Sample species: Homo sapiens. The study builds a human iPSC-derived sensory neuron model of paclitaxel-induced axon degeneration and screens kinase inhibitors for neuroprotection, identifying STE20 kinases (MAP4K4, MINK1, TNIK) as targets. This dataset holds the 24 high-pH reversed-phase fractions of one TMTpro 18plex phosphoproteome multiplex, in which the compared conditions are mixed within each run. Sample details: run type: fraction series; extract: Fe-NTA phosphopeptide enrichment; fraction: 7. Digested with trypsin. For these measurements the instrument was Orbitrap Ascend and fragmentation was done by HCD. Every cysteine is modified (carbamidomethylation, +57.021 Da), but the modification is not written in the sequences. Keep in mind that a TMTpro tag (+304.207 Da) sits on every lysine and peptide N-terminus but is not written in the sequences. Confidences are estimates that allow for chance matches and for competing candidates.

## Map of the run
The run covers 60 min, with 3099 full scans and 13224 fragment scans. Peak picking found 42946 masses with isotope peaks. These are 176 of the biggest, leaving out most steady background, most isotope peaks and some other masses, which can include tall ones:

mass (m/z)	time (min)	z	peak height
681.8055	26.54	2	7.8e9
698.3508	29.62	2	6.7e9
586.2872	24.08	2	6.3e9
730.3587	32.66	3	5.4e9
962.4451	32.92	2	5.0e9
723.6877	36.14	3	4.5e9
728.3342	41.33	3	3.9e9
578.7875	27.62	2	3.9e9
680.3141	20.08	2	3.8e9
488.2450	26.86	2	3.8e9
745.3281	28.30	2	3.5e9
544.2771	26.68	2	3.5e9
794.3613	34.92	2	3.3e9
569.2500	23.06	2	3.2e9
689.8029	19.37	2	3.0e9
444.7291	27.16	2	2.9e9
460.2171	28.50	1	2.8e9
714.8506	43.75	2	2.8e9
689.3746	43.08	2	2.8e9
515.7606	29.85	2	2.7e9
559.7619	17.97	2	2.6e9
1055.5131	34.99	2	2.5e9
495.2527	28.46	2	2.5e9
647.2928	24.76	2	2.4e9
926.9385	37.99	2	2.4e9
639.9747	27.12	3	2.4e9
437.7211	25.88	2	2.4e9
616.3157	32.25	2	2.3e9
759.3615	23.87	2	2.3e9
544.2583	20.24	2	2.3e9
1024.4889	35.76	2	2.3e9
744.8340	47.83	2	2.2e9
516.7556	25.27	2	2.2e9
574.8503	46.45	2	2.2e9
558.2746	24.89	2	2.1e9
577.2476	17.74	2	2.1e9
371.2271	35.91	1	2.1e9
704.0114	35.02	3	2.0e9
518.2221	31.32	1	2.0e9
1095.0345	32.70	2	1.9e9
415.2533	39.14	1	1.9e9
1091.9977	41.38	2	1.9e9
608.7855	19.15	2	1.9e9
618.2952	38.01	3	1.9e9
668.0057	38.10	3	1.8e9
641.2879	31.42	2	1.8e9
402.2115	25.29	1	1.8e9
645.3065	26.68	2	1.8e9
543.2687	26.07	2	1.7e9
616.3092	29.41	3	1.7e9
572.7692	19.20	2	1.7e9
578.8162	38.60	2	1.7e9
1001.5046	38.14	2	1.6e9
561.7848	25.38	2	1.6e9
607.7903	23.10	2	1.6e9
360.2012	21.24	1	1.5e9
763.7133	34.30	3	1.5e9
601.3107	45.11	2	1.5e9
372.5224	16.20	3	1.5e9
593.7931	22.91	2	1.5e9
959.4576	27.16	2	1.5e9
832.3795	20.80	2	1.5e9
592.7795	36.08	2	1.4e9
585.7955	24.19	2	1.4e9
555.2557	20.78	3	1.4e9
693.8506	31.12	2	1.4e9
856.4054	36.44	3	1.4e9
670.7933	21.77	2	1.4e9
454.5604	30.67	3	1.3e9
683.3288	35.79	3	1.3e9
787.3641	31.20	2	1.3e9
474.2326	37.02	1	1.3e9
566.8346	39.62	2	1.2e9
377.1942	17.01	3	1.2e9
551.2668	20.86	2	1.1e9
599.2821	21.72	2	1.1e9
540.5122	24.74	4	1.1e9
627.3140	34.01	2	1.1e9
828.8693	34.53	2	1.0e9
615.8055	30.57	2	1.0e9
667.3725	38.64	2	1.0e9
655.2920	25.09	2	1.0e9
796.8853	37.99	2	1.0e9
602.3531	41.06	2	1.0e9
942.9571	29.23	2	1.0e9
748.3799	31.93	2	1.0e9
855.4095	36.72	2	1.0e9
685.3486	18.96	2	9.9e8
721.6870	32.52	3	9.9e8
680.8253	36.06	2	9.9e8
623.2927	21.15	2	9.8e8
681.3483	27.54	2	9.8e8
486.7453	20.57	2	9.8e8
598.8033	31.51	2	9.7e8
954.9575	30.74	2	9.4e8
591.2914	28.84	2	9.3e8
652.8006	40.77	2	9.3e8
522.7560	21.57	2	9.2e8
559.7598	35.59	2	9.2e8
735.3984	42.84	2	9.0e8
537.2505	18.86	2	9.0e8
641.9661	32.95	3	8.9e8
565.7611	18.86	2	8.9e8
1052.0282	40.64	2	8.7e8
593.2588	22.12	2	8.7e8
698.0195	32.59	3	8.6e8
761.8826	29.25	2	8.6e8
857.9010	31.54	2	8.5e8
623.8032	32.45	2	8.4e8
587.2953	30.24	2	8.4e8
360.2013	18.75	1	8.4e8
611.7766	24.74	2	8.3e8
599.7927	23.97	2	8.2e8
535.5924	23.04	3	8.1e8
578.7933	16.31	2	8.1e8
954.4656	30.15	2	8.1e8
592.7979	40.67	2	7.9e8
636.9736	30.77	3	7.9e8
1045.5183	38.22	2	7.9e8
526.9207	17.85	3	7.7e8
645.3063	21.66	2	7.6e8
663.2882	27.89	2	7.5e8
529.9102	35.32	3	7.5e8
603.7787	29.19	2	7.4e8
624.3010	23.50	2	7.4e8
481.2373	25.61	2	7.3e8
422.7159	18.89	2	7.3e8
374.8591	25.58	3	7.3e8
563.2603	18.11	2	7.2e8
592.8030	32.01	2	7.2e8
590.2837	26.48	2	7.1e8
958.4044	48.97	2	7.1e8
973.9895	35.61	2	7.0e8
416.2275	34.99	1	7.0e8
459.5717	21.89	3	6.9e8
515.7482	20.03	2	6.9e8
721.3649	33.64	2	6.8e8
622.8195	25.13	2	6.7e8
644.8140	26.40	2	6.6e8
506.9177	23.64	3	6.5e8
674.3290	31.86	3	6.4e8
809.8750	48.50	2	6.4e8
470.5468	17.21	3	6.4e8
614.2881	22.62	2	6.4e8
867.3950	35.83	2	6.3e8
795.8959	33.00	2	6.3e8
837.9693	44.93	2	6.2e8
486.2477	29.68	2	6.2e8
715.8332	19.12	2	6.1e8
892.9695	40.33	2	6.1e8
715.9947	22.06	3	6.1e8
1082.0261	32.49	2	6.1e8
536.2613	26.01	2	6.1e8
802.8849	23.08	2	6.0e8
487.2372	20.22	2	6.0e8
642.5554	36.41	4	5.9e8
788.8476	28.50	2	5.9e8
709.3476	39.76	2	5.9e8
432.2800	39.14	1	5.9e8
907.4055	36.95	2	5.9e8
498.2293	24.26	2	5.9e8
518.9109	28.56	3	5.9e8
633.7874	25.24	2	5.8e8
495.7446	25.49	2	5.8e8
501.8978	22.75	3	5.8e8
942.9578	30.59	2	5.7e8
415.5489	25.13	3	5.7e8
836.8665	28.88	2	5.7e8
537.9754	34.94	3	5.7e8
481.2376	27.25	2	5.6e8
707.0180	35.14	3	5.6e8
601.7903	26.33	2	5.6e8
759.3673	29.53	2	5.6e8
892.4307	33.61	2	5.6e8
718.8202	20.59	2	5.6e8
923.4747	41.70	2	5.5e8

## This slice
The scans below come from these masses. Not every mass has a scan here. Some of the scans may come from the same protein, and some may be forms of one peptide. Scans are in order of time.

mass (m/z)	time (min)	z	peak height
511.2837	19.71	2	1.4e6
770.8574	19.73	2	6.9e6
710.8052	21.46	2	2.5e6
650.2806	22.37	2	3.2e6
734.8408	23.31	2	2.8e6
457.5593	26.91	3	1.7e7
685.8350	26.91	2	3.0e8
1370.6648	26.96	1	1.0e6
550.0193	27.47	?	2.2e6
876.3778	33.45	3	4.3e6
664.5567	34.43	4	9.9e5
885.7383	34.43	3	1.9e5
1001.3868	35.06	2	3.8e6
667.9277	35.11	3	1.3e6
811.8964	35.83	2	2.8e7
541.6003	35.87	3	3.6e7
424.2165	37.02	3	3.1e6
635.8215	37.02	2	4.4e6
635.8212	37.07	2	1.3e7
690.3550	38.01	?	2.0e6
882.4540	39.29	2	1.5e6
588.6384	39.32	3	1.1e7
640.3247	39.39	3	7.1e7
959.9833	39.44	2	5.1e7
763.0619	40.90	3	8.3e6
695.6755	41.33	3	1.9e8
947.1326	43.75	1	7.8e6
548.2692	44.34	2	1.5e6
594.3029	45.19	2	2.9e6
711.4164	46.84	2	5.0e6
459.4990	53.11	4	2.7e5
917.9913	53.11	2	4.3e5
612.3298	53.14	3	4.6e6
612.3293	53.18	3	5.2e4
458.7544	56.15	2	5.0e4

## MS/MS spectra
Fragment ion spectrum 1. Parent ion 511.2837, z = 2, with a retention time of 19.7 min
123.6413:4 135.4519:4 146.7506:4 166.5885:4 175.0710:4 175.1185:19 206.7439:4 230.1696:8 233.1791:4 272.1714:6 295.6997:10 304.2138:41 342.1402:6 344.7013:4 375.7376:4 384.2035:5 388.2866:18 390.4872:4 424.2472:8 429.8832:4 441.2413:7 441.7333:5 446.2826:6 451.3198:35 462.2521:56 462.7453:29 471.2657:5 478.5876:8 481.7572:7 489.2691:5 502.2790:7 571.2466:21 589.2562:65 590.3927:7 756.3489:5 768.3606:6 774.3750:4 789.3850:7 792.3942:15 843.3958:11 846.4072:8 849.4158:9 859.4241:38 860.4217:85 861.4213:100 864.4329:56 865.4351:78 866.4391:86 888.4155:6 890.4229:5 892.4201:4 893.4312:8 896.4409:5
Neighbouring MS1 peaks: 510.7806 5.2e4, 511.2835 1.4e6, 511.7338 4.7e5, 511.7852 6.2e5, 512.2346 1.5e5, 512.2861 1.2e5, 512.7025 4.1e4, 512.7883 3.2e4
Interpreted peaks: no assignments
ID: none found

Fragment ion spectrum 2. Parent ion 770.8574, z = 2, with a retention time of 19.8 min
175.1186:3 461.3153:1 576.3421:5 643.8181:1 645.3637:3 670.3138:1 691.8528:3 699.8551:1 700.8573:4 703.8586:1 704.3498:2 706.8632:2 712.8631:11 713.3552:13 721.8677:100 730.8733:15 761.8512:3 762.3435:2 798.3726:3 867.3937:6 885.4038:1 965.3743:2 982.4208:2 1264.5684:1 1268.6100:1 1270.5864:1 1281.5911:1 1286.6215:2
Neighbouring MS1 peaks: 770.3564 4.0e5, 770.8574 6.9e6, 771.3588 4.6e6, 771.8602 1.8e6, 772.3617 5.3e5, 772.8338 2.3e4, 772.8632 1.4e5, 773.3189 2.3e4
Interpreted peaks:
175.12,y1 +R
670.31,y6
798.37,y7 +Q
965.37,y8 +S(+79.97)
461.32,b1 +R
576.34,b2 +D
867.39,y8-H3PO4
982.42,y9-H3PO4
645.36,b3-H3PO4
1268.61,b9-H3PO4
721.87,precursor-H3PO4 2+
761.85,precursor-H2O 2+
762.34,precursor-NH3 2+
ID: RDS(+79.97)QGTYSSR
Confidence in the match: 99%
From: 182 kDa tankyrase-1-binding protein (TNKS1BP1, Q9C0C2)

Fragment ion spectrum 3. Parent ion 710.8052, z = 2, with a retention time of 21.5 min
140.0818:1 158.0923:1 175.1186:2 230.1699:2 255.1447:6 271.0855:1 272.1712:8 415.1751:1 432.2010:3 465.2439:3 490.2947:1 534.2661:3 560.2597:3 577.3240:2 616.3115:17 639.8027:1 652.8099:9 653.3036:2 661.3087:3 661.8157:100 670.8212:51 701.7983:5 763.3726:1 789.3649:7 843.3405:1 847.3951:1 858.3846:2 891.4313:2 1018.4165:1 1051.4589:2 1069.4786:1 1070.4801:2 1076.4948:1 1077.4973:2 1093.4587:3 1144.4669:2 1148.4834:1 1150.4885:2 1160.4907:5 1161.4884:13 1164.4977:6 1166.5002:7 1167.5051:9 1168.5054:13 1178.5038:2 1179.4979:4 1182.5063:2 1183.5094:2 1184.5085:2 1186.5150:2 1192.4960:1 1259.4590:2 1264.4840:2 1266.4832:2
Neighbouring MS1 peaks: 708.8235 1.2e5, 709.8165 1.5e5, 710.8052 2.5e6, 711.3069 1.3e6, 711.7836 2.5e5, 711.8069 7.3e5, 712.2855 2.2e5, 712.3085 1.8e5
Interpreted peaks:
175.12,y1 +R
272.17,y2 +P
432.20,y3 +C
560.26,y4 +Q
661.31,y5 +T
789.36,y6 +Q
465.24,b1 +C
158.09,y1-NH3
255.14,y2-NH3
415.18,y3-NH3
858.38,y7-H3PO4
534.27,b2-H3PO4
763.37,b4-H3PO4
843.34,b4-H2O
891.43,b5-H3PO4
1051.46,b6-H3PO4
661.82,precursor-H3PO4 2+
701.80,precursor-H2O 2+
ID: CS(+79.97)QTQCPR
Confidence in the match: 99%
From: Protein PML (PML, P29590)

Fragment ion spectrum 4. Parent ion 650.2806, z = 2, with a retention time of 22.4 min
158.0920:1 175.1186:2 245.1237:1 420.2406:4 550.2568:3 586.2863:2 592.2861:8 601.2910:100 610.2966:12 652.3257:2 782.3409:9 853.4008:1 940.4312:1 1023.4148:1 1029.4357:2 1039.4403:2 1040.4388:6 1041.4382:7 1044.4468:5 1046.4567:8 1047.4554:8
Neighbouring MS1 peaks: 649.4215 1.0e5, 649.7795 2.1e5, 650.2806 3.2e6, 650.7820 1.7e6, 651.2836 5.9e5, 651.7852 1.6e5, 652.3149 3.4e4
Interpreted peaks:
175.12,y1 +R
550.26,y6
420.24,b1 +D
158.09,y1-NH3
245.12,y2-NH3
782.34,y8-H3PO4
652.33,b3-H3PO4
853.40,b6-H3PO4
940.43,b7-H3PO4
601.29,precursor-H3PO4 2+
ID: DYS(+79.97)SGGSSR
Confidence in the match: 98%
From: 182 kDa tankyrase-1-binding protein (TNKS1BP1, Q9C0C2)

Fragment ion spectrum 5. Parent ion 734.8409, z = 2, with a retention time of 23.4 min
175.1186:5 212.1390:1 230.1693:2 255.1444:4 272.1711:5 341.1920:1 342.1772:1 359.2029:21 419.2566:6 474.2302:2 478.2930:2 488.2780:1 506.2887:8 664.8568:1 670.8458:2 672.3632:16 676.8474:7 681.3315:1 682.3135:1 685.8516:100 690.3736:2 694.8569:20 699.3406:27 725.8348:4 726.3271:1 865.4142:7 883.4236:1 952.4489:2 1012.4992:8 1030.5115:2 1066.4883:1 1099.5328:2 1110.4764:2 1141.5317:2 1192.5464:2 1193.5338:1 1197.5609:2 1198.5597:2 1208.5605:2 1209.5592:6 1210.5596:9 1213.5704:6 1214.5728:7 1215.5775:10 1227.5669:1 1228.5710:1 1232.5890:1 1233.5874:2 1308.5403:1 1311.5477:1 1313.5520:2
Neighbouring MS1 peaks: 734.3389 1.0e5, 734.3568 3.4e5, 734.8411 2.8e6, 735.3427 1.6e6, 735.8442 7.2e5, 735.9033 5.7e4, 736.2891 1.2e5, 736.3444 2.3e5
Interpreted peaks:
175.12,y1 +R
272.17,y2 +P
359.20,y3 +S
474.23,y4 +D
699.34,y6 +PQ
419.26,b1 +N
506.29,b2 +S
1110.48,b7
255.14,y2-NH3
341.19,y3-H2O
342.18,y3-NH3
681.33,y6-H2O
682.31,y6-NH3
865.41,y8-H3PO4
952.45,y9-H3PO4
488.28,b2-H2O
672.36,b4-H3PO4
1012.50,b7-H3PO4
1099.53,b8-H3PO4
478.29,a2
685.85,precursor-H3PO4 2+
725.83,precursor-H2O 2+
726.33,precursor-NH3 2+
ID: NSPS(+79.97)PQDSPR
Confidence in the match: 95%
From: Nuclear factor 1 C-type (NFIC, P08651)

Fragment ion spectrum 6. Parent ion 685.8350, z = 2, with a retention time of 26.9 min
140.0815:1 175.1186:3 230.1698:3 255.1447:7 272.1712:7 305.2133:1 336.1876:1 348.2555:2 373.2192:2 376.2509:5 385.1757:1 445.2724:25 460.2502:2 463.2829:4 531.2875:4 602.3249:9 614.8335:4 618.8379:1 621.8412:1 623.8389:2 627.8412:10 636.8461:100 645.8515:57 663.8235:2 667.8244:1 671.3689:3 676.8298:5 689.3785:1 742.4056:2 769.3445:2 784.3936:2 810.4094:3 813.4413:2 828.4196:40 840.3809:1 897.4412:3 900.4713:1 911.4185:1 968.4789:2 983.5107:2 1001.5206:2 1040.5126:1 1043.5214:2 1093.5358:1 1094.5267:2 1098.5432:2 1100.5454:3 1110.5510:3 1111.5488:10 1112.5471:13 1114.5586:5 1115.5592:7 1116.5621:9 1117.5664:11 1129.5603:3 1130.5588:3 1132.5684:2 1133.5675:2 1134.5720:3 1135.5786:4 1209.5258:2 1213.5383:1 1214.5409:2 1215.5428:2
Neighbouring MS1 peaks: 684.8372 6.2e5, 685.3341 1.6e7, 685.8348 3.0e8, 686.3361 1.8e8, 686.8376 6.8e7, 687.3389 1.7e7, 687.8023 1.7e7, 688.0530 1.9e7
Interpreted peaks:
175.12,y1 +R
272.17,y2 +P
373.22,y3 +T
460.25,y4 +S
531.29,y5 +A
602.32,y6 +A
828.42,y8 +PE
376.25,b1 +A
769.34,b4 +S(+79.97)PE
840.38,b5 +A
911.42,b6 +A
255.14,y2-NH3
810.41,y8-H2O
897.44,y9-H3PO4
445.27,b2-H3PO4
671.37,b4-H3PO4
742.41,b5-H3PO4
813.44,b6-H3PO4
900.47,b7-H3PO4
1001.52,b8-H3PO4
348.26,a1
636.85,precursor-H3PO4 2+
676.83,precursor-H2O 2+
305.21,tag ion
ID: AS(+79.97)PEAASTPR
Confidence in the match: 99%
From: Protein PML (PML, P29590)

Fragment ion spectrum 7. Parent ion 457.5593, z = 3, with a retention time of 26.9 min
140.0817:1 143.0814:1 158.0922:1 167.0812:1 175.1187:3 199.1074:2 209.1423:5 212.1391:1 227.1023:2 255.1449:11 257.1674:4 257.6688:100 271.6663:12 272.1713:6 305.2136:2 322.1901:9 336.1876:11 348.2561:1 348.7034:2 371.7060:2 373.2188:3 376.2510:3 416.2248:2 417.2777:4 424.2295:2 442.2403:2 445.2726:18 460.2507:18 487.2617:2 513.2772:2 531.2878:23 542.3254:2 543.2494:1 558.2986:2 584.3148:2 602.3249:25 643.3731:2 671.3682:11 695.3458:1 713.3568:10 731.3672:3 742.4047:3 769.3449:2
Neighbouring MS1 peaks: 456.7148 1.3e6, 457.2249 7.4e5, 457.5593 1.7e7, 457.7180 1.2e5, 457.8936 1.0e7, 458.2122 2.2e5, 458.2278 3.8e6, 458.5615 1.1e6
The same neutral mass as scan 6, in a different charge state and at about the same time. Recurring here: that scan's b1, b4, y1, y2, y3, y4, y5 and y6.
Interpreted peaks:
175.12,y1 +R
272.17,y2 +P
373.22,y3 +T
460.25,y4 +S
531.29,y5 +A
602.32,y6 +A
731.37,y7 +E
376.25,b1 +A
543.25,b2 +S(+79.97)
769.34,b4 +PE
158.09,y1-NH3
255.14,y2-NH3
442.24,y4-H2O
513.28,y5-H2O
584.31,y6-H2O
713.36,y7-H2O
445.27,b2-H3PO4
542.33,b3-H3PO4
671.37,b4-H3PO4
742.40,b5-H3PO4
348.26,a1
143.08,internal AA
199.11,internal TP
227.10,internal PE
305.21,tag ion
ID: AS(+79.97)PEAASTPR
Confidence in the match: 99%
From: Protein PML (PML, P29590)

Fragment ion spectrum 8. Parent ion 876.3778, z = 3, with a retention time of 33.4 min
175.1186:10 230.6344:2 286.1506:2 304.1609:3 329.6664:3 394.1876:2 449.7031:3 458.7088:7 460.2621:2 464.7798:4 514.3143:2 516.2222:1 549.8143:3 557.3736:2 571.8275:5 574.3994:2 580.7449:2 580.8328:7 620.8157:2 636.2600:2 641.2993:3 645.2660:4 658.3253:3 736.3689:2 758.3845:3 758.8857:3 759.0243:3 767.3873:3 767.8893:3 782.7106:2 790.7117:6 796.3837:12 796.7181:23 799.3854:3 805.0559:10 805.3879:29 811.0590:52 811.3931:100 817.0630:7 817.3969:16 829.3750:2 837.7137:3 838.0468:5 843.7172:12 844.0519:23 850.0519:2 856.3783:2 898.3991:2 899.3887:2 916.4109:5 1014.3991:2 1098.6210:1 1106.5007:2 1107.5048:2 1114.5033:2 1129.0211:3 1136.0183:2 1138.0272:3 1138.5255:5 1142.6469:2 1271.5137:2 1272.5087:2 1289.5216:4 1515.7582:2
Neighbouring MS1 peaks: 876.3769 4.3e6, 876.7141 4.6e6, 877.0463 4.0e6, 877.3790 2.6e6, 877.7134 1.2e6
Interpreted peaks:
175.12,y1 +R
304.16,y2 +E
460.26,y3 +R
230.63,y3 2+
574.40,b2 +LR
620.82,b8 2+
286.15,y2-H2O
658.33,y5-H3PO4
329.67,y5-H3PO4 2+
394.19,y6-H3PO4 2+
916.41,y7-H3PO4
458.71,y7-H3PO4 2+
516.22,y8-H3PO4 2+
580.74,y9-H3PO4 2+
1289.52,y10-H3PO4
645.27,y10-H3PO4 2+
557.37,b2-NH3
464.78,b6-H3PO4 2+
514.31,b7-H3PO4 2+
1142.65,b8-H3PO4
571.83,b8-H3PO4 2+
1515.76,b11-H3PO4
758.38,b11-H3PO4 2+
843.72,precursor-H3PO4 3+
758.89,b11-H3PO4 2+ iso1
844.05,precursor-H3PO4 3+ iso1
ID: LRPS(+79.97)TSVDEEDEES(+79.97)ERER
Confidence in the match: 40%
Not ruled out: LRPSTS(+79.97)VDEEDEES(+79.97)ERER (prob. 35%); LRPST(+79.97)SVDEEDEES(+79.97)ERER (prob. 20%)
Same sequence; the site is what is uncertain.
From: Histone-lysine N-methyltransferase SETD1B (SETD1B, Q9UPS6)

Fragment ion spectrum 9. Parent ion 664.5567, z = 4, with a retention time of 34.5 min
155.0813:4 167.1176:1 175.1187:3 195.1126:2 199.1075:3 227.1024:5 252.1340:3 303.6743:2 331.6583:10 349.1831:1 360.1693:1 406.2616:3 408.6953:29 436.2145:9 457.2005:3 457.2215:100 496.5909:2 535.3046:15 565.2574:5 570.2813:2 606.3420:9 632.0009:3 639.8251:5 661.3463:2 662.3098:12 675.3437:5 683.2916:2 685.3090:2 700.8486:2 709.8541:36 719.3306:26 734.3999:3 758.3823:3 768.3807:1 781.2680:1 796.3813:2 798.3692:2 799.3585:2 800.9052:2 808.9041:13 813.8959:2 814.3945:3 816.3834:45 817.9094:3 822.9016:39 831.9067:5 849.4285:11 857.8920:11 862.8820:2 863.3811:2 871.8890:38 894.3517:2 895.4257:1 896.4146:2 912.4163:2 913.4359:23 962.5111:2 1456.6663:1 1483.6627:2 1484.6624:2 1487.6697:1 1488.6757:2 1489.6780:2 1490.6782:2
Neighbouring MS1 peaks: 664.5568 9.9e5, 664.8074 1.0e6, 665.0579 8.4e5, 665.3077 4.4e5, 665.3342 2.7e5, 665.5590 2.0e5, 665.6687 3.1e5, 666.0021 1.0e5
Interpreted peaks:
175.12,y1 +R
349.18,y3 +SS
436.21,y4 +S
565.26,y5 +E
662.31,y6 +P
331.66,y6 2+
719.33,y7 +G
360.17,y7 2+
816.38,y8 +P
408.70,y8 2+
913.44,y9 +P
457.22,y9 2+
406.26,b1 +T
535.30,b2 +E
606.34,b3 +A
734.40,b4 +Q
849.43,b5 +D
962.51,b6 +L
639.83,b8 2+ +CR
675.34,b9 2+ +A
871.89,b12 2+ +S(+79.97)PE
798.37,y8-H2O
799.36,y8-NH3
895.43,y9-H2O
896.41,y9-NH3
912.42,y17-H3PO4 2+
709.85,b10-H3PO4 2+
758.38,b11-H3PO4 2+
822.90,b12-H3PO4 2+
862.88,b12-H2O 2+
863.38,b12-NH3 2+
155.08,internal PG
167.12,internal PP-CO
195.11,internal PP
199.11,internal PE-CO
227.10,internal PE
252.13,internal PPG
ID: TEAQDLCRAS(+79.97)PEPPGPESSSR
Confidence in the match: 99%
From: 182 kDa tankyrase-1-binding protein (TNKS1BP1, Q9C0C2)

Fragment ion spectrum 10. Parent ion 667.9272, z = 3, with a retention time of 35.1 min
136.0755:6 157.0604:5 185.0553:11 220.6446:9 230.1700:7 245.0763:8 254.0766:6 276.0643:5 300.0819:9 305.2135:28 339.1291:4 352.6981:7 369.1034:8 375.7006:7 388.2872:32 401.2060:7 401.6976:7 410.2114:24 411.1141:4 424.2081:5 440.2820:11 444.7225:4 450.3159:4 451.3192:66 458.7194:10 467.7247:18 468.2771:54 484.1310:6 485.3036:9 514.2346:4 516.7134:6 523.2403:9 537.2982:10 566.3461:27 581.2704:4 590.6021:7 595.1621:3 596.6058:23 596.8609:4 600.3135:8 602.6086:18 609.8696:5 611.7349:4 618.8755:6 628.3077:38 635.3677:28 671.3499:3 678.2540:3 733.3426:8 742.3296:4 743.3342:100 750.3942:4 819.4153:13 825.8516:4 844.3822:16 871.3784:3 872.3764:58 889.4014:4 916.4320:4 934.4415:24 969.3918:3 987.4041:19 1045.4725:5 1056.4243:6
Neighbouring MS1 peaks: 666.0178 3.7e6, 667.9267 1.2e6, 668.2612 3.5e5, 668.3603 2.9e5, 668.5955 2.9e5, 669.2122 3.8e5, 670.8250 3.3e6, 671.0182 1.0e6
Interpreted peaks:
451.32,y1 +K
566.35,y2 +D
733.34,y3 +S(+79.97)
468.28,b1 +Y
628.31,b2 +C
743.33,b3 +D
872.38,b4 +E
987.40,b5 +D
635.37,y3-H3PO4
750.39,y4-H3PO4
375.70,y4-H3PO4 2+
516.71,y6-H3PO4 2+
969.39,b5-H2O
1056.42,b6-H3PO4
440.28,a1
600.31,a2
844.38,a4
245.08,internal DE
276.06,internal CD
136.08,imm Y
305.21,tag ion
ID: YCDEDS(+79.97)DS(+79.97)DK
Confidence in the match: 99%
From: E3 ubiquitin-protein ligase Praja-1 (PJA1, Q8NG27)

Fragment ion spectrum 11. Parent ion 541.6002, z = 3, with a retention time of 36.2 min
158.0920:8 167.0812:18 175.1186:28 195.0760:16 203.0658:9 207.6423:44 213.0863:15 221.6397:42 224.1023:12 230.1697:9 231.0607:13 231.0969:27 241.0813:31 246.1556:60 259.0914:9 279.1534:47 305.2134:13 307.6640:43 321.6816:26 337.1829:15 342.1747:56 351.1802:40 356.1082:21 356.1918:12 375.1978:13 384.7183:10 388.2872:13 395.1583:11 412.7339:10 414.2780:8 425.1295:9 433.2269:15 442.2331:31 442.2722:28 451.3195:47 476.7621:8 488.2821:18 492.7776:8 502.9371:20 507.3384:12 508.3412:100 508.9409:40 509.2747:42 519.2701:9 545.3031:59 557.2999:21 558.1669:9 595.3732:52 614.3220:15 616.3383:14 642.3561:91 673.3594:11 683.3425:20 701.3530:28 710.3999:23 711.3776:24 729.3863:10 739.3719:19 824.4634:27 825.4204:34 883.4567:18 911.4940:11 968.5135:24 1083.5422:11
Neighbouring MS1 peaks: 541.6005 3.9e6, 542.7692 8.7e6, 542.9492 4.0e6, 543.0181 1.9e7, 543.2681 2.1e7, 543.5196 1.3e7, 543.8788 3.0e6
Interpreted peaks:
175.12,y1 +R
246.16,y2 +A
375.20,y3 +E
488.28,y4 +L
545.30,y5 +G
642.36,y6 +P
321.68,y6 2+
729.39,y7 +S
442.27,b1 +H
221.64,b1 2+
557.30,b2 +N(+0.98)
279.15,b2 2+
614.32,b3 +G
307.66,b3 2+
158.09,y1-NH3
711.38,y7-H2O
356.19,y7-H2O 2+
824.46,y8-H2O
412.73,y8-H2O 2+
911.49,y9-H3PO4
968.51,y10-H3PO4
1083.54,y11-H3PO4
683.34,b4-H3PO4
342.17,b4-H3PO4 2+
883.46,b6-H3PO4
442.23,b6-H3PO4 2+
519.27,b8-H3PO4 2+
414.28,a1
508.94,precursor-H3PO4 3+
305.21,tag ion
509.27,precursor-H3PO4 3+ iso1
ID: HN(+0.98)GS(+79.97)LSPGLEAR
Confidence in the match: 90%
From: 182 kDa tankyrase-1-binding protein (TNKS1BP1, Q9C0C2)

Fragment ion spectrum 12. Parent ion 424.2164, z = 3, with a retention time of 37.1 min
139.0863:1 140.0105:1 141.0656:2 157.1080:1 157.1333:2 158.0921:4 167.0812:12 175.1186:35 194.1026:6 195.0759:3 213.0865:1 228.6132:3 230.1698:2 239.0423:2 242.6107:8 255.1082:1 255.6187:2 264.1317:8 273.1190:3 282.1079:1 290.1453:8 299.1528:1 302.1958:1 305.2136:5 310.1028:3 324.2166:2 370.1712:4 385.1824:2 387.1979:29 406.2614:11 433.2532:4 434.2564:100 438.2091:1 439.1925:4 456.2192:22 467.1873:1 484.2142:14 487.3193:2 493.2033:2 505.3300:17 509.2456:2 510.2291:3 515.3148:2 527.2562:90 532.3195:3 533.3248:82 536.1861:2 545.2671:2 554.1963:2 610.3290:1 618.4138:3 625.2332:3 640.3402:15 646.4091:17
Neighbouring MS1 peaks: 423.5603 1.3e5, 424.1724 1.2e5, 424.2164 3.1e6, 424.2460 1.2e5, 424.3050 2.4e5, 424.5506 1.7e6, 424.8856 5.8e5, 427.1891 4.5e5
Interpreted peaks:
175.12,y1 +R
290.15,y2 +D
387.20,y3 +P
194.10,y3 2+
554.20,y4 +S(+79.97)
625.23,y5 +A
434.26,b1 +E
533.32,b2 +V
646.41,b3 +L
157.11,y1-H2O
158.09,y1-NH3
273.12,y2-NH3
370.17,y3-NH3
456.22,y4-H3PO4
536.19,y4-H2O
228.61,y4-H3PO4 2+
527.26,y5-H3PO4
264.13,y5-H3PO4 2+
640.34,y6-H3PO4
515.31,b2-H2O
406.26,a1
505.33,a2
618.41,a3
213.09,internal PD
239.04,internal AS(+79.97)
305.21,tag ion
ID: EVLAS(+79.97)PDR
Confidence in the match: 99%
From: 182 kDa tankyrase-1-binding protein (TNKS1BP1, Q9C0C2)

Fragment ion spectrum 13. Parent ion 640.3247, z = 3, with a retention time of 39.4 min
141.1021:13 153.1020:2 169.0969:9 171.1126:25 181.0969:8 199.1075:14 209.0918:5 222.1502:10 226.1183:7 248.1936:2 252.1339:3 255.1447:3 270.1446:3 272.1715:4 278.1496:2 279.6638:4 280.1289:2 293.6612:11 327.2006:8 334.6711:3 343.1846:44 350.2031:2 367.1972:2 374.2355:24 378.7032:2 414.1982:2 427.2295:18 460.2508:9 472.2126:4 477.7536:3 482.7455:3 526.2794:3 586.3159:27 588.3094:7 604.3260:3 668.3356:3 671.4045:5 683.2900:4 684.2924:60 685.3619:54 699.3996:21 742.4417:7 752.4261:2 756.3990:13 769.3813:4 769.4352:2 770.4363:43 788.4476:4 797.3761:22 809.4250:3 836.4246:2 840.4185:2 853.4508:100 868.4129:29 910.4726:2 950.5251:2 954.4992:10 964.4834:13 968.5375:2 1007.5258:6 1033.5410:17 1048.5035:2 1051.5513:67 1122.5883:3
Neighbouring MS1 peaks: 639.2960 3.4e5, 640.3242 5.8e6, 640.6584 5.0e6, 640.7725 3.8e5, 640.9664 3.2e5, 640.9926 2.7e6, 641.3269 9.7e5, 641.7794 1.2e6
Interpreted peaks:
272.17,y2 +PR
460.25,y4 +ST
588.31,y5 +Q
685.36,y6 +P
343.18,y6 2+
756.40,y7 +A
378.70,y7 2+
853.45,y8 +P
427.23,y8 2+
954.50,y9 +T
477.75,y9 2+
1051.55,y10 +P
526.28,y10 2+
1122.59,y11 +A
472.21,b1 +S(+79.97)
684.29,b3 +PD
797.38,b4 +L
868.41,b5 +A
255.14,y2-NH3
668.34,y6-NH3
334.67,y6-NH3 2+
836.42,y8-NH3
1033.54,y10-H2O
586.32,b3-H3PO4
699.40,b4-H3PO4
770.44,b5-H3PO4
968.54,b7-H3PO4
1048.50,b7-H2O
769.38,a4
840.42,a5
141.10,internal AP-CO
169.10,internal AP
171.11,internal PT-CO
181.10,internal PT-H2O
199.11,internal PT
226.12,internal PQ
252.13,internal APT-H2O
270.14,internal APT
367.20,internal APTP
414.20,internal PQST
ID: S(+79.97)PDLAPTPAPQSTPR
Confidence in the match: 99%
From: Eukaryotic translation initiation factor 2A (EIF2A, Q9BY44)

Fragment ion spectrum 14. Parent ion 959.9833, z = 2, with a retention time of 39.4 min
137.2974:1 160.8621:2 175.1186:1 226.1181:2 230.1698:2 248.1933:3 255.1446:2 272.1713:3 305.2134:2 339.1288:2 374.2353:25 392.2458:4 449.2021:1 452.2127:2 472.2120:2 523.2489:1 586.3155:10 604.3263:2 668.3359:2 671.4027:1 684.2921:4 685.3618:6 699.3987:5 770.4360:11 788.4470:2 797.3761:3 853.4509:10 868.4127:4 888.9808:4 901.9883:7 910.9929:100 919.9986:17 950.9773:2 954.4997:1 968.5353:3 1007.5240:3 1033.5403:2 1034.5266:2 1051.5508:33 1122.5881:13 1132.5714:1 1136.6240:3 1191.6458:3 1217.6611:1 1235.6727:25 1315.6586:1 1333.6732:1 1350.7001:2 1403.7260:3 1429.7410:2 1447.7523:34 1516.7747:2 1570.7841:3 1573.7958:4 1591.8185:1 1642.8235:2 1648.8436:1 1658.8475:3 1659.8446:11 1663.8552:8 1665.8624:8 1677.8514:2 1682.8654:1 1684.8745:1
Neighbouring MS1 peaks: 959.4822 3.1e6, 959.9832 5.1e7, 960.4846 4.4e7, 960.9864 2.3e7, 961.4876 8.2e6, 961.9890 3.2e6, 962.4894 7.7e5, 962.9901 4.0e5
The same neutral mass as scan 13, at another charge and at about the same time. The peaks in common include that scan's b4, b5, y2, y6, y8, y9, y10 and y11.
Interpreted peaks:
175.12,y1 +R
272.17,y2 +P
685.36,y6
853.45,y8 +PA
954.50,y9 +T
1051.55,y10 +P
1122.59,y11 +A
1235.67,y12 +L
1350.70,y13 +D
1447.75,y14 +P
472.21,b1 +S(+79.97)
684.29,b3 +PD
797.38,b4 +L
868.41,b5 +A
255.14,y2-NH3
668.34,y6-NH3
1033.54,y10-H2O
1034.53,y10-NH3
1217.66,y12-H2O
1333.67,y13-NH3
1429.74,y14-H2O
586.32,b3-H3PO4
699.40,b4-H3PO4
770.44,b5-H3PO4
968.54,b7-H3PO4
1136.62,b9-H3PO4
910.99,precursor-H3PO4 2+
950.98,precursor-H2O 2+
226.12,internal PQ
305.21,tag ion
ID: S(+79.97)PDLAPTPAPQSTPR
Confidence in the match: 99%
From: Eukaryotic translation initiation factor 2A (EIF2A, Q9BY44)

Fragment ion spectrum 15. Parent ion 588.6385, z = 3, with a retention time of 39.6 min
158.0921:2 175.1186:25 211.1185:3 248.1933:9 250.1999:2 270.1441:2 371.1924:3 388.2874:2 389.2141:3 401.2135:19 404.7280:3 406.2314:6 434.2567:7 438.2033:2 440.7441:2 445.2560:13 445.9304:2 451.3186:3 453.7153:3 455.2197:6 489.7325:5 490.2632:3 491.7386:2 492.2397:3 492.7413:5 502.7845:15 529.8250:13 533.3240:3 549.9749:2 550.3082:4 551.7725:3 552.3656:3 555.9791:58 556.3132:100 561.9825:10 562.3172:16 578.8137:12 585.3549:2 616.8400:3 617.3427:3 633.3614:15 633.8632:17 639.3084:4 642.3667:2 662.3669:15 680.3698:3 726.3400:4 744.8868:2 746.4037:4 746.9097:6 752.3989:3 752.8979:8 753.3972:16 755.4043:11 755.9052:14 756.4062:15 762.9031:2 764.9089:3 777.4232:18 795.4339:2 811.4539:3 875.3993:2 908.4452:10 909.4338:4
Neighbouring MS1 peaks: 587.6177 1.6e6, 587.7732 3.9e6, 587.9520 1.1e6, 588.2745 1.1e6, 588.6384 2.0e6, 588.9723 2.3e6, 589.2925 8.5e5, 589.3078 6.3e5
Interpreted peaks:
175.12,y1 +R
401.21,y3 +PE
875.40,y7
438.20,y7 2+
551.77,y9 2+ +AR
434.26,b1 +E
533.32,b2 +V
662.37,b3 +E
445.26,b5 2+ +AR
158.09,y1-NH3
680.37,y6-H3PO4
777.42,y7-H3PO4
389.21,y7-H3PO4 2+
502.78,y9-H3PO4 2+
616.84,y11-H3PO4 2+
633.36,b9-H3PO4 2+
746.40,b11-H3PO4 2+
555.98,precursor-H3PO4 3+
556.31,precursor-H3PO4 3+ iso1
617.34,y11-H3PO4 2+ iso1
633.86,b9-H3PO4 2+ iso1
746.91,b11-H3PO4 2+ iso1
ID: EVEARPPLS(+79.97)PER
Confidence in the match: 99%
From: Histone-lysine N-methyltransferase SETD1B (SETD1B, Q9UPS6)

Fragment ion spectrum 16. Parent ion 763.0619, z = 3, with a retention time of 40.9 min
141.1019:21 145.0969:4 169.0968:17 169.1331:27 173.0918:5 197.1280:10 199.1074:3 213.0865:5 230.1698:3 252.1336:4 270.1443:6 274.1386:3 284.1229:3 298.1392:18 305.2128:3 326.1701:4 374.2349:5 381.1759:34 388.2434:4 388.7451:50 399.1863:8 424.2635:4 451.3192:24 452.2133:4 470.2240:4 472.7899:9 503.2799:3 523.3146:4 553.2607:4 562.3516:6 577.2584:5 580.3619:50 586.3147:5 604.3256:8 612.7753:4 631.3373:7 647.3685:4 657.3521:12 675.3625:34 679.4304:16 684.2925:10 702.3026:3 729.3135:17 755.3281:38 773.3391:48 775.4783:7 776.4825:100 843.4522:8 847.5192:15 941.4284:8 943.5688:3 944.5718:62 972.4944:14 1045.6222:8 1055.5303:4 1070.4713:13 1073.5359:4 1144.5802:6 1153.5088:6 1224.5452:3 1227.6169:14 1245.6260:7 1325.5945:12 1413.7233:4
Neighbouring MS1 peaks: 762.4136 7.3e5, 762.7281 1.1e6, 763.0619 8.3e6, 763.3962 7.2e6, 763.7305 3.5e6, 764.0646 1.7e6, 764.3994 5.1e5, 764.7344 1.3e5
Interpreted peaks:
451.32,y1 +K
580.36,y2 +E
679.43,y3 +V
776.48,y4 +P
388.75,y4 2+
847.52,y5 +A
424.26,y5 2+
944.57,y6 +P
472.79,y6 2+
1045.62,y7 +T
523.31,y7 2+
702.30,b3 +S(+79.97)ET
773.34,b4 +A
941.43,b6 +PA
1070.47,b7 +E
562.35,y2-H2O
503.28,b2-H3PO4
604.33,b3-H3PO4
684.29,b3-H2O
675.36,b4-H3PO4
755.33,b4-H2O
843.45,b6-H3PO4
972.49,b7-H3PO4
1073.54,b8-H3PO4
1153.51,b8-H2O
1144.58,b9-H3PO4
1224.55,b9-H2O
1245.63,b10-H3PO4
1325.59,b10-H2O
1413.72,b12-H3PO4
141.10,internal AP-CO
145.10,internal TA-CO
169.10,internal AP
169.13,internal PV-CO
173.09,internal TA
197.13,internal PV
199.11,internal TP
252.13,internal TAP-H2O
270.14,internal TAP
274.14,internal TAT
298.14,internal PAE
326.17,internal PVE
399.19,internal ETAP
470.22,internal PAETA
305.21,tag ion
ID: S(+79.97)ETAPAETATPAPVEK
Confidence in the match: 99%
From: Histone H1.5 (H1-5, P16401)

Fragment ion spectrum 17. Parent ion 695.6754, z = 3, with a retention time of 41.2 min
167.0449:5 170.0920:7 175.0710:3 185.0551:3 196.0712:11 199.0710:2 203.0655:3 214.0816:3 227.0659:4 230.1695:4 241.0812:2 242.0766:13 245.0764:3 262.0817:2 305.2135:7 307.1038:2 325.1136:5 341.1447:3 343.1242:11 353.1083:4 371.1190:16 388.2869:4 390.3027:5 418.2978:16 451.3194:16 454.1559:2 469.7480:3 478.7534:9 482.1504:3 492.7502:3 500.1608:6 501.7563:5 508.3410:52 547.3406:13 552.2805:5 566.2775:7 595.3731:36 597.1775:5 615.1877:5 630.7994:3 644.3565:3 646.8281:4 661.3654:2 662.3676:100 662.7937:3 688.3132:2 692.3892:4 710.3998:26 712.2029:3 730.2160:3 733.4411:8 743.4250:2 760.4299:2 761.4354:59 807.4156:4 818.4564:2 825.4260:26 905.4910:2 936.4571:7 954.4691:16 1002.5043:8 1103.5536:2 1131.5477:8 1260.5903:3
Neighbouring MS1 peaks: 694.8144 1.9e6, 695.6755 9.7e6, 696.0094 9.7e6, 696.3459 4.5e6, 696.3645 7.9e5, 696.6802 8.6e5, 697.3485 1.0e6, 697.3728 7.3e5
Interpreted peaks:
451.32,y1 +K
508.34,y2 +G
595.37,y3 +S
710.40,y4 +D
825.43,y5 +D
954.47,y6 +E
662.79,y10 2+
418.30,b1 +I
547.34,b2 +E
662.37,b3 +D
761.44,b4 +V
818.46,b5 +G
1002.50,b7 +S(-18.01)D
1131.55,b8 +E
1260.59,b9 +E
692.39,y4-H2O
807.42,y5-H2O
936.46,y6-H2O
644.36,b3-H2O
743.43,b4-H2O
390.30,a1
733.44,a4
1103.55,a8
167.04,internal S(-18.01)D-H2O
175.07,internal DS-CO
185.06,internal S(-18.01)D
203.07,internal DS
227.07,internal ED-H2O
242.08,internal GS(-18.01)D
245.08,internal ED
341.14,internal DVGS(-18.01)
371.12,internal GS(-18.01)DE
305.21,tag ion
ID: IEDVGS(-18.01)DEEDDSGK
Confidence in the match: 50%
Not ruled out: IEDVGSD(-18.01)EEDDSGK (prob. 35%); anything else (prob. 15%)
Same sequence; the site is what is uncertain.
From: Heat shock protein HSP 90-beta (HSP90AB1, P08238) (or a close relative)

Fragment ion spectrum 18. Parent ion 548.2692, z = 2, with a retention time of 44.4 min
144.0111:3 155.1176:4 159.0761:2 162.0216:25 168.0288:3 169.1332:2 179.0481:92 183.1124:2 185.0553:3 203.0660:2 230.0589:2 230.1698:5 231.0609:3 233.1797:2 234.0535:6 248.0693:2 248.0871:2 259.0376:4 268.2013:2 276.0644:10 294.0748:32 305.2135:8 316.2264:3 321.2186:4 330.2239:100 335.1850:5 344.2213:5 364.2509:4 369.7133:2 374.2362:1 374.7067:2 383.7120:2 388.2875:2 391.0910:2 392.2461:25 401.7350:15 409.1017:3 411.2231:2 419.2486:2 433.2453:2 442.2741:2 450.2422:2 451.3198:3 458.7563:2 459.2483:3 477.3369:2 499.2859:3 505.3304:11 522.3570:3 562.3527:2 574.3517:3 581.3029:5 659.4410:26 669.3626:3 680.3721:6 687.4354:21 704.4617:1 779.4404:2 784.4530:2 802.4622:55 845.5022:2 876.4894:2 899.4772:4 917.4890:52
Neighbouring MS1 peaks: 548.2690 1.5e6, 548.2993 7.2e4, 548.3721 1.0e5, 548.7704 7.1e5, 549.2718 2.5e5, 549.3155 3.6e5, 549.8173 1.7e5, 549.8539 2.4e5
Interpreted peaks:
179.05,y1 +C
294.07,y2 +D
409.10,y3 +D
392.25,b1 +S
505.33,b2 +L
574.35,b3 +S(-18.01)
687.44,b4 +L
802.46,b5 +D
917.49,b6 +D
276.06,y2-H2O
391.09,y3-H2O
784.45,b5-H2O
899.48,b6-H2O
364.25,a1
477.34,a2
659.44,a4
155.12,internal LS(-18.01)-CO
183.11,internal LS(-18.01)
203.07,internal DD-CO
231.06,internal DD
411.22,internal LS(-18.01)LD
305.21,tag ion
ID: SLS(-18.01)LDDC
Confidence in the match: 90%
From: Double zinc ribbon and ankyrin repeat-containing protein 1 (DZANK1, Q9NVP4)

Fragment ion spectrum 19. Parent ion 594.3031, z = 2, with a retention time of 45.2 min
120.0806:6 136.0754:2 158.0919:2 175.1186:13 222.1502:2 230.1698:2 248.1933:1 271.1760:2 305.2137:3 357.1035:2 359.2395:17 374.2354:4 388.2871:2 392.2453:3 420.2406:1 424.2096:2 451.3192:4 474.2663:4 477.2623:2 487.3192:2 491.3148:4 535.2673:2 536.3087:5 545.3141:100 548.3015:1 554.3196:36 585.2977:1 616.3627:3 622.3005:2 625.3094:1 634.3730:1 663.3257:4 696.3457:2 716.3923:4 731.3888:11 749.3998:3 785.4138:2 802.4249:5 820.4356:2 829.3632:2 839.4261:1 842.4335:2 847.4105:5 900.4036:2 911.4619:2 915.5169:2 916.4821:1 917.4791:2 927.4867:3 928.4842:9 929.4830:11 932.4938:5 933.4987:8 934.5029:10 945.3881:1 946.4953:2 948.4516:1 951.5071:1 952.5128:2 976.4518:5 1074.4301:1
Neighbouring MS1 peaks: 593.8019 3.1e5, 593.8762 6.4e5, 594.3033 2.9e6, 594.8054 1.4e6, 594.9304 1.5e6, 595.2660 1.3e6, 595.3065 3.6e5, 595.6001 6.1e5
Interpreted peaks:
175.12,y1 +R
359.24,y3 +AL
474.27,y4 +D
716.39,y6 +LE
585.30,b2 +S(+79.97)L
829.36,b4 +ED
900.40,b5 +A
158.09,y1-NH3
271.18,y2-NH3
487.32,b2-H3PO4
616.36,b3-H3PO4
731.39,b4-H3PO4
802.42,b5-H3PO4
915.52,b6-H3PO4
545.31,precursor-H3PO4 2+
305.21,tag ion
ID: S(+79.97)LEDALR
Confidence in the match: 99%
From: MICOS complex subunit MIC60 (IMMT, Q16891)

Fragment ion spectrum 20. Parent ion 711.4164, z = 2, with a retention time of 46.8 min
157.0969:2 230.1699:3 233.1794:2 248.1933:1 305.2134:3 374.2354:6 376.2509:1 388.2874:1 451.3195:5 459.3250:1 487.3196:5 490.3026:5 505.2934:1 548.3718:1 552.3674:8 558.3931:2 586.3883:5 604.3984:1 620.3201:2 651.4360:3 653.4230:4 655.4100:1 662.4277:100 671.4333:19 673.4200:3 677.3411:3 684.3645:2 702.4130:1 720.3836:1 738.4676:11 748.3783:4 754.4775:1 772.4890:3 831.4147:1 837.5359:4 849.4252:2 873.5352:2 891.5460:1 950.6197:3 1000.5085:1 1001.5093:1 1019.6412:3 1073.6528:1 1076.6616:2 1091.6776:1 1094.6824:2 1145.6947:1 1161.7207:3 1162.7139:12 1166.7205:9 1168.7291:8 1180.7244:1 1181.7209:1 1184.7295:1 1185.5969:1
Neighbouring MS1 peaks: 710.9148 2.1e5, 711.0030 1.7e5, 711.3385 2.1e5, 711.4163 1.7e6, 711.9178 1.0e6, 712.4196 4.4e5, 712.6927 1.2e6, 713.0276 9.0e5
Interpreted peaks:
451.32,y1 +K
552.37,y2 +T
651.44,y3 +V
738.47,y4 +S
837.54,y5 +V
950.62,y6 +L
684.36,b3 +S(+79.97)LV
487.32,b2-H3PO4
586.39,b3-H3PO4
673.42,b4-H3PO4
772.49,b5-H3PO4
873.54,b6-H3PO4
662.43,precursor-H3PO4 2+
702.41,precursor-H2O 2+
305.21,tag ion
ID: S(+79.97)LVSVTK
Confidence in the match: 99%
From: Heat shock protein HSP 90-beta (HSP90AB1, P08238) (or a close relative)

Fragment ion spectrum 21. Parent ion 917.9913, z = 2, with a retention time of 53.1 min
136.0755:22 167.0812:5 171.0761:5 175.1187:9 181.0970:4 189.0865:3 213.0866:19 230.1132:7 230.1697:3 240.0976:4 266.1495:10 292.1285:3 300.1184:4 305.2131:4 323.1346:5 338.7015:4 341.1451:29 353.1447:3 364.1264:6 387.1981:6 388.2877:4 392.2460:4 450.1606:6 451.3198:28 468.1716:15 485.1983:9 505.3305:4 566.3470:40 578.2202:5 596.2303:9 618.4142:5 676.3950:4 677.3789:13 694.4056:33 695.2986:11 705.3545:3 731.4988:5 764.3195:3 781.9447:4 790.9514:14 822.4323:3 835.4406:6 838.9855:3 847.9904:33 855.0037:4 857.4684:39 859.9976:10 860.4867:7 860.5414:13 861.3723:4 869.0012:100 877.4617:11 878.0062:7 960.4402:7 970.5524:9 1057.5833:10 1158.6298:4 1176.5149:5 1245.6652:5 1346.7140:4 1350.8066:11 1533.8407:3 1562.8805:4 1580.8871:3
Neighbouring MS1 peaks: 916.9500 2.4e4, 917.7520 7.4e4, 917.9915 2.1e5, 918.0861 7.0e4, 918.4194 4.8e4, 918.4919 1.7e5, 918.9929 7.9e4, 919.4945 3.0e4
Interpreted peaks:
175.12,y1 +R
387.20,y3 +PD
392.25,b1 +S
505.33,b2 +L
618.41,b3 +L
731.50,b4 +L
860.54,b5 +E
877.46,y8-H3PO4
1350.81,b10-H3PO4
1562.88,b12-H3PO4
781.94,b12-H3PO4 2+
869.00,precursor-H3PO4 2+
305.21,tag ion
ID: SLLLEPPRGT(+79.97)PDR
Confidence in the match: 99%
From: Kelch-like protein 22 (KLHL22, Q53GT1)

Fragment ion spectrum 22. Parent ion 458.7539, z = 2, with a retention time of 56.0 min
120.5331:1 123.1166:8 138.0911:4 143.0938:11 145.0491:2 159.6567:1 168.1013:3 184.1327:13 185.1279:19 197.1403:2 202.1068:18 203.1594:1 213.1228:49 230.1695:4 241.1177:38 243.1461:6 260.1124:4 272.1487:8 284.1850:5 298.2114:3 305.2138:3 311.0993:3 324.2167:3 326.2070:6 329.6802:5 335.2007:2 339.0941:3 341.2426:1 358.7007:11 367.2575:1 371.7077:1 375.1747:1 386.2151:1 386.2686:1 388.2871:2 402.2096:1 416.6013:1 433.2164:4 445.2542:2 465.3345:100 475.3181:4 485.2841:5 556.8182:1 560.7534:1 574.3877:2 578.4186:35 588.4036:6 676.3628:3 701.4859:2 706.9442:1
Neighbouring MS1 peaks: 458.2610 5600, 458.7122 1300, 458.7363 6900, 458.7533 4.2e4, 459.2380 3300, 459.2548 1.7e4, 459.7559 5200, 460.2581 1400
Interpreted peaks: no assignments
ID: no confident match

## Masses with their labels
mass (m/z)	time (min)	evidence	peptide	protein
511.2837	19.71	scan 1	unknown	-
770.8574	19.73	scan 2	RDS(+79.97)QGTYSSR	TNKS1BP1
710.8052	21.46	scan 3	CS(+79.97)QTQCPR	PML
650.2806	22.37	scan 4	DYS(+79.97)SGGSSR	TNKS1BP1
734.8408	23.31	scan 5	NSPS(+79.97)PQDSPR	NFIC
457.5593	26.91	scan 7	AS(+79.97)PEAASTPR	PML
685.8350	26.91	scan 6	AS(+79.97)PEAASTPR	PML
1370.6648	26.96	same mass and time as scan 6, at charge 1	AS(+79.97)PEAASTPR	PML
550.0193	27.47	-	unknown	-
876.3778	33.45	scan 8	LRPS(+79.97)TSVDEEDEES(+79.97)ERER (site uncertain)	SETD1B
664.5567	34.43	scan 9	TEAQDLCRAS(+79.97)PEPPGPESSSR	TNKS1BP1
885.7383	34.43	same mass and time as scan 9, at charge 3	TEAQDLCRAS(+79.97)PEPPGPESSSR	TNKS1BP1
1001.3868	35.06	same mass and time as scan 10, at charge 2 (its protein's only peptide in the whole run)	YCDEDS(+79.97)DS(+79.97)DK	PJA1 (rests on one peptide)
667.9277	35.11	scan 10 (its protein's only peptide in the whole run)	YCDEDS(+79.97)DS(+79.97)DK	PJA1 (rests on one peptide)
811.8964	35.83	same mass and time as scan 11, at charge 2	HN(+0.98)GS(+79.97)LSPGLEAR	TNKS1BP1
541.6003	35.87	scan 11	HN(+0.98)GS(+79.97)LSPGLEAR	TNKS1BP1
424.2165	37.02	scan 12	EVLAS(+79.97)PDR	TNKS1BP1
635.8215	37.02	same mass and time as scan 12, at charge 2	EVLAS(+79.97)PDR	TNKS1BP1
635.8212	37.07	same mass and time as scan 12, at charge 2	EVLAS(+79.97)PDR	TNKS1BP1
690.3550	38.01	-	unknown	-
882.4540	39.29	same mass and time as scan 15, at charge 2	EVEARPPLS(+79.97)PER	SETD1B
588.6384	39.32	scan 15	EVEARPPLS(+79.97)PER	SETD1B
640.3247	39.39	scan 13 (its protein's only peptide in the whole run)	S(+79.97)PDLAPTPAPQSTPR	EIF2A (rests on one peptide)
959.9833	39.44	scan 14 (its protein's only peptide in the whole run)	S(+79.97)PDLAPTPAPQSTPR	EIF2A (rests on one peptide)
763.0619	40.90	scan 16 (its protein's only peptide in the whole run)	S(+79.97)ETAPAETATPAPVEK	H1-5 (rests on one peptide)
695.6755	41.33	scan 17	IEDVGS(-18.01)DEEDDSGK (site uncertain)	HSP90AB1 (or a close relative)
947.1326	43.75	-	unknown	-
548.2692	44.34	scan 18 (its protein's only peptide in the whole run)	SLS(-18.01)LDDC	DZANK1 (rests on one peptide)
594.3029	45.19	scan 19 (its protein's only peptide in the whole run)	S(+79.97)LEDALR	IMMT (rests on one peptide)
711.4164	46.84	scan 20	S(+79.97)LVSVTK	HSP90AB1 (or a close relative)
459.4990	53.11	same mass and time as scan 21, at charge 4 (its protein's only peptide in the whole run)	SLLLEPPRGT(+79.97)PDR	KLHL22 (rests on one peptide)
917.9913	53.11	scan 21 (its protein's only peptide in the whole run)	SLLLEPPRGT(+79.97)PDR	KLHL22 (rests on one peptide)
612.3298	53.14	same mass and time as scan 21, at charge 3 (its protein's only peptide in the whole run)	SLLLEPPRGT(+79.97)PDR	KLHL22 (rests on one peptide)
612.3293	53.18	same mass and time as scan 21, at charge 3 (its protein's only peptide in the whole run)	SLLLEPPRGT(+79.97)PDR	KLHL22 (rests on one peptide)
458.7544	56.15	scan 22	unknown	-

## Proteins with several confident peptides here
- Scans 2, 4, 9, 11 and 12: 5 peptides of 182 kDa tankyrase-1-binding protein (TNKS1BP1, Q9C0C2). These scans cover residues 174-181, 663-683, 849-858, 960-968 and 1380-1391 of its 1729 residues.
- Scans 3, 6 and 7: 2 peptides of Protein PML (PML, P29590). These scans cover residues 402-411 and 479-486 of its 882 residues.
- Scans 8 and 15: 2 peptides of Histone-lysine N-methyltransferase SETD1B (SETD1B, Q9UPS6). These scans cover residues 981-998 and 1290-1301 of its 1966 residues.
- Scans 17 and 20: 2 peptides of Heat shock protein HSP 90-beta (HSP90AB1, P08238). These scans cover residues 250-263 and 532-538 of its 724 residues. Each could also come from a close relative.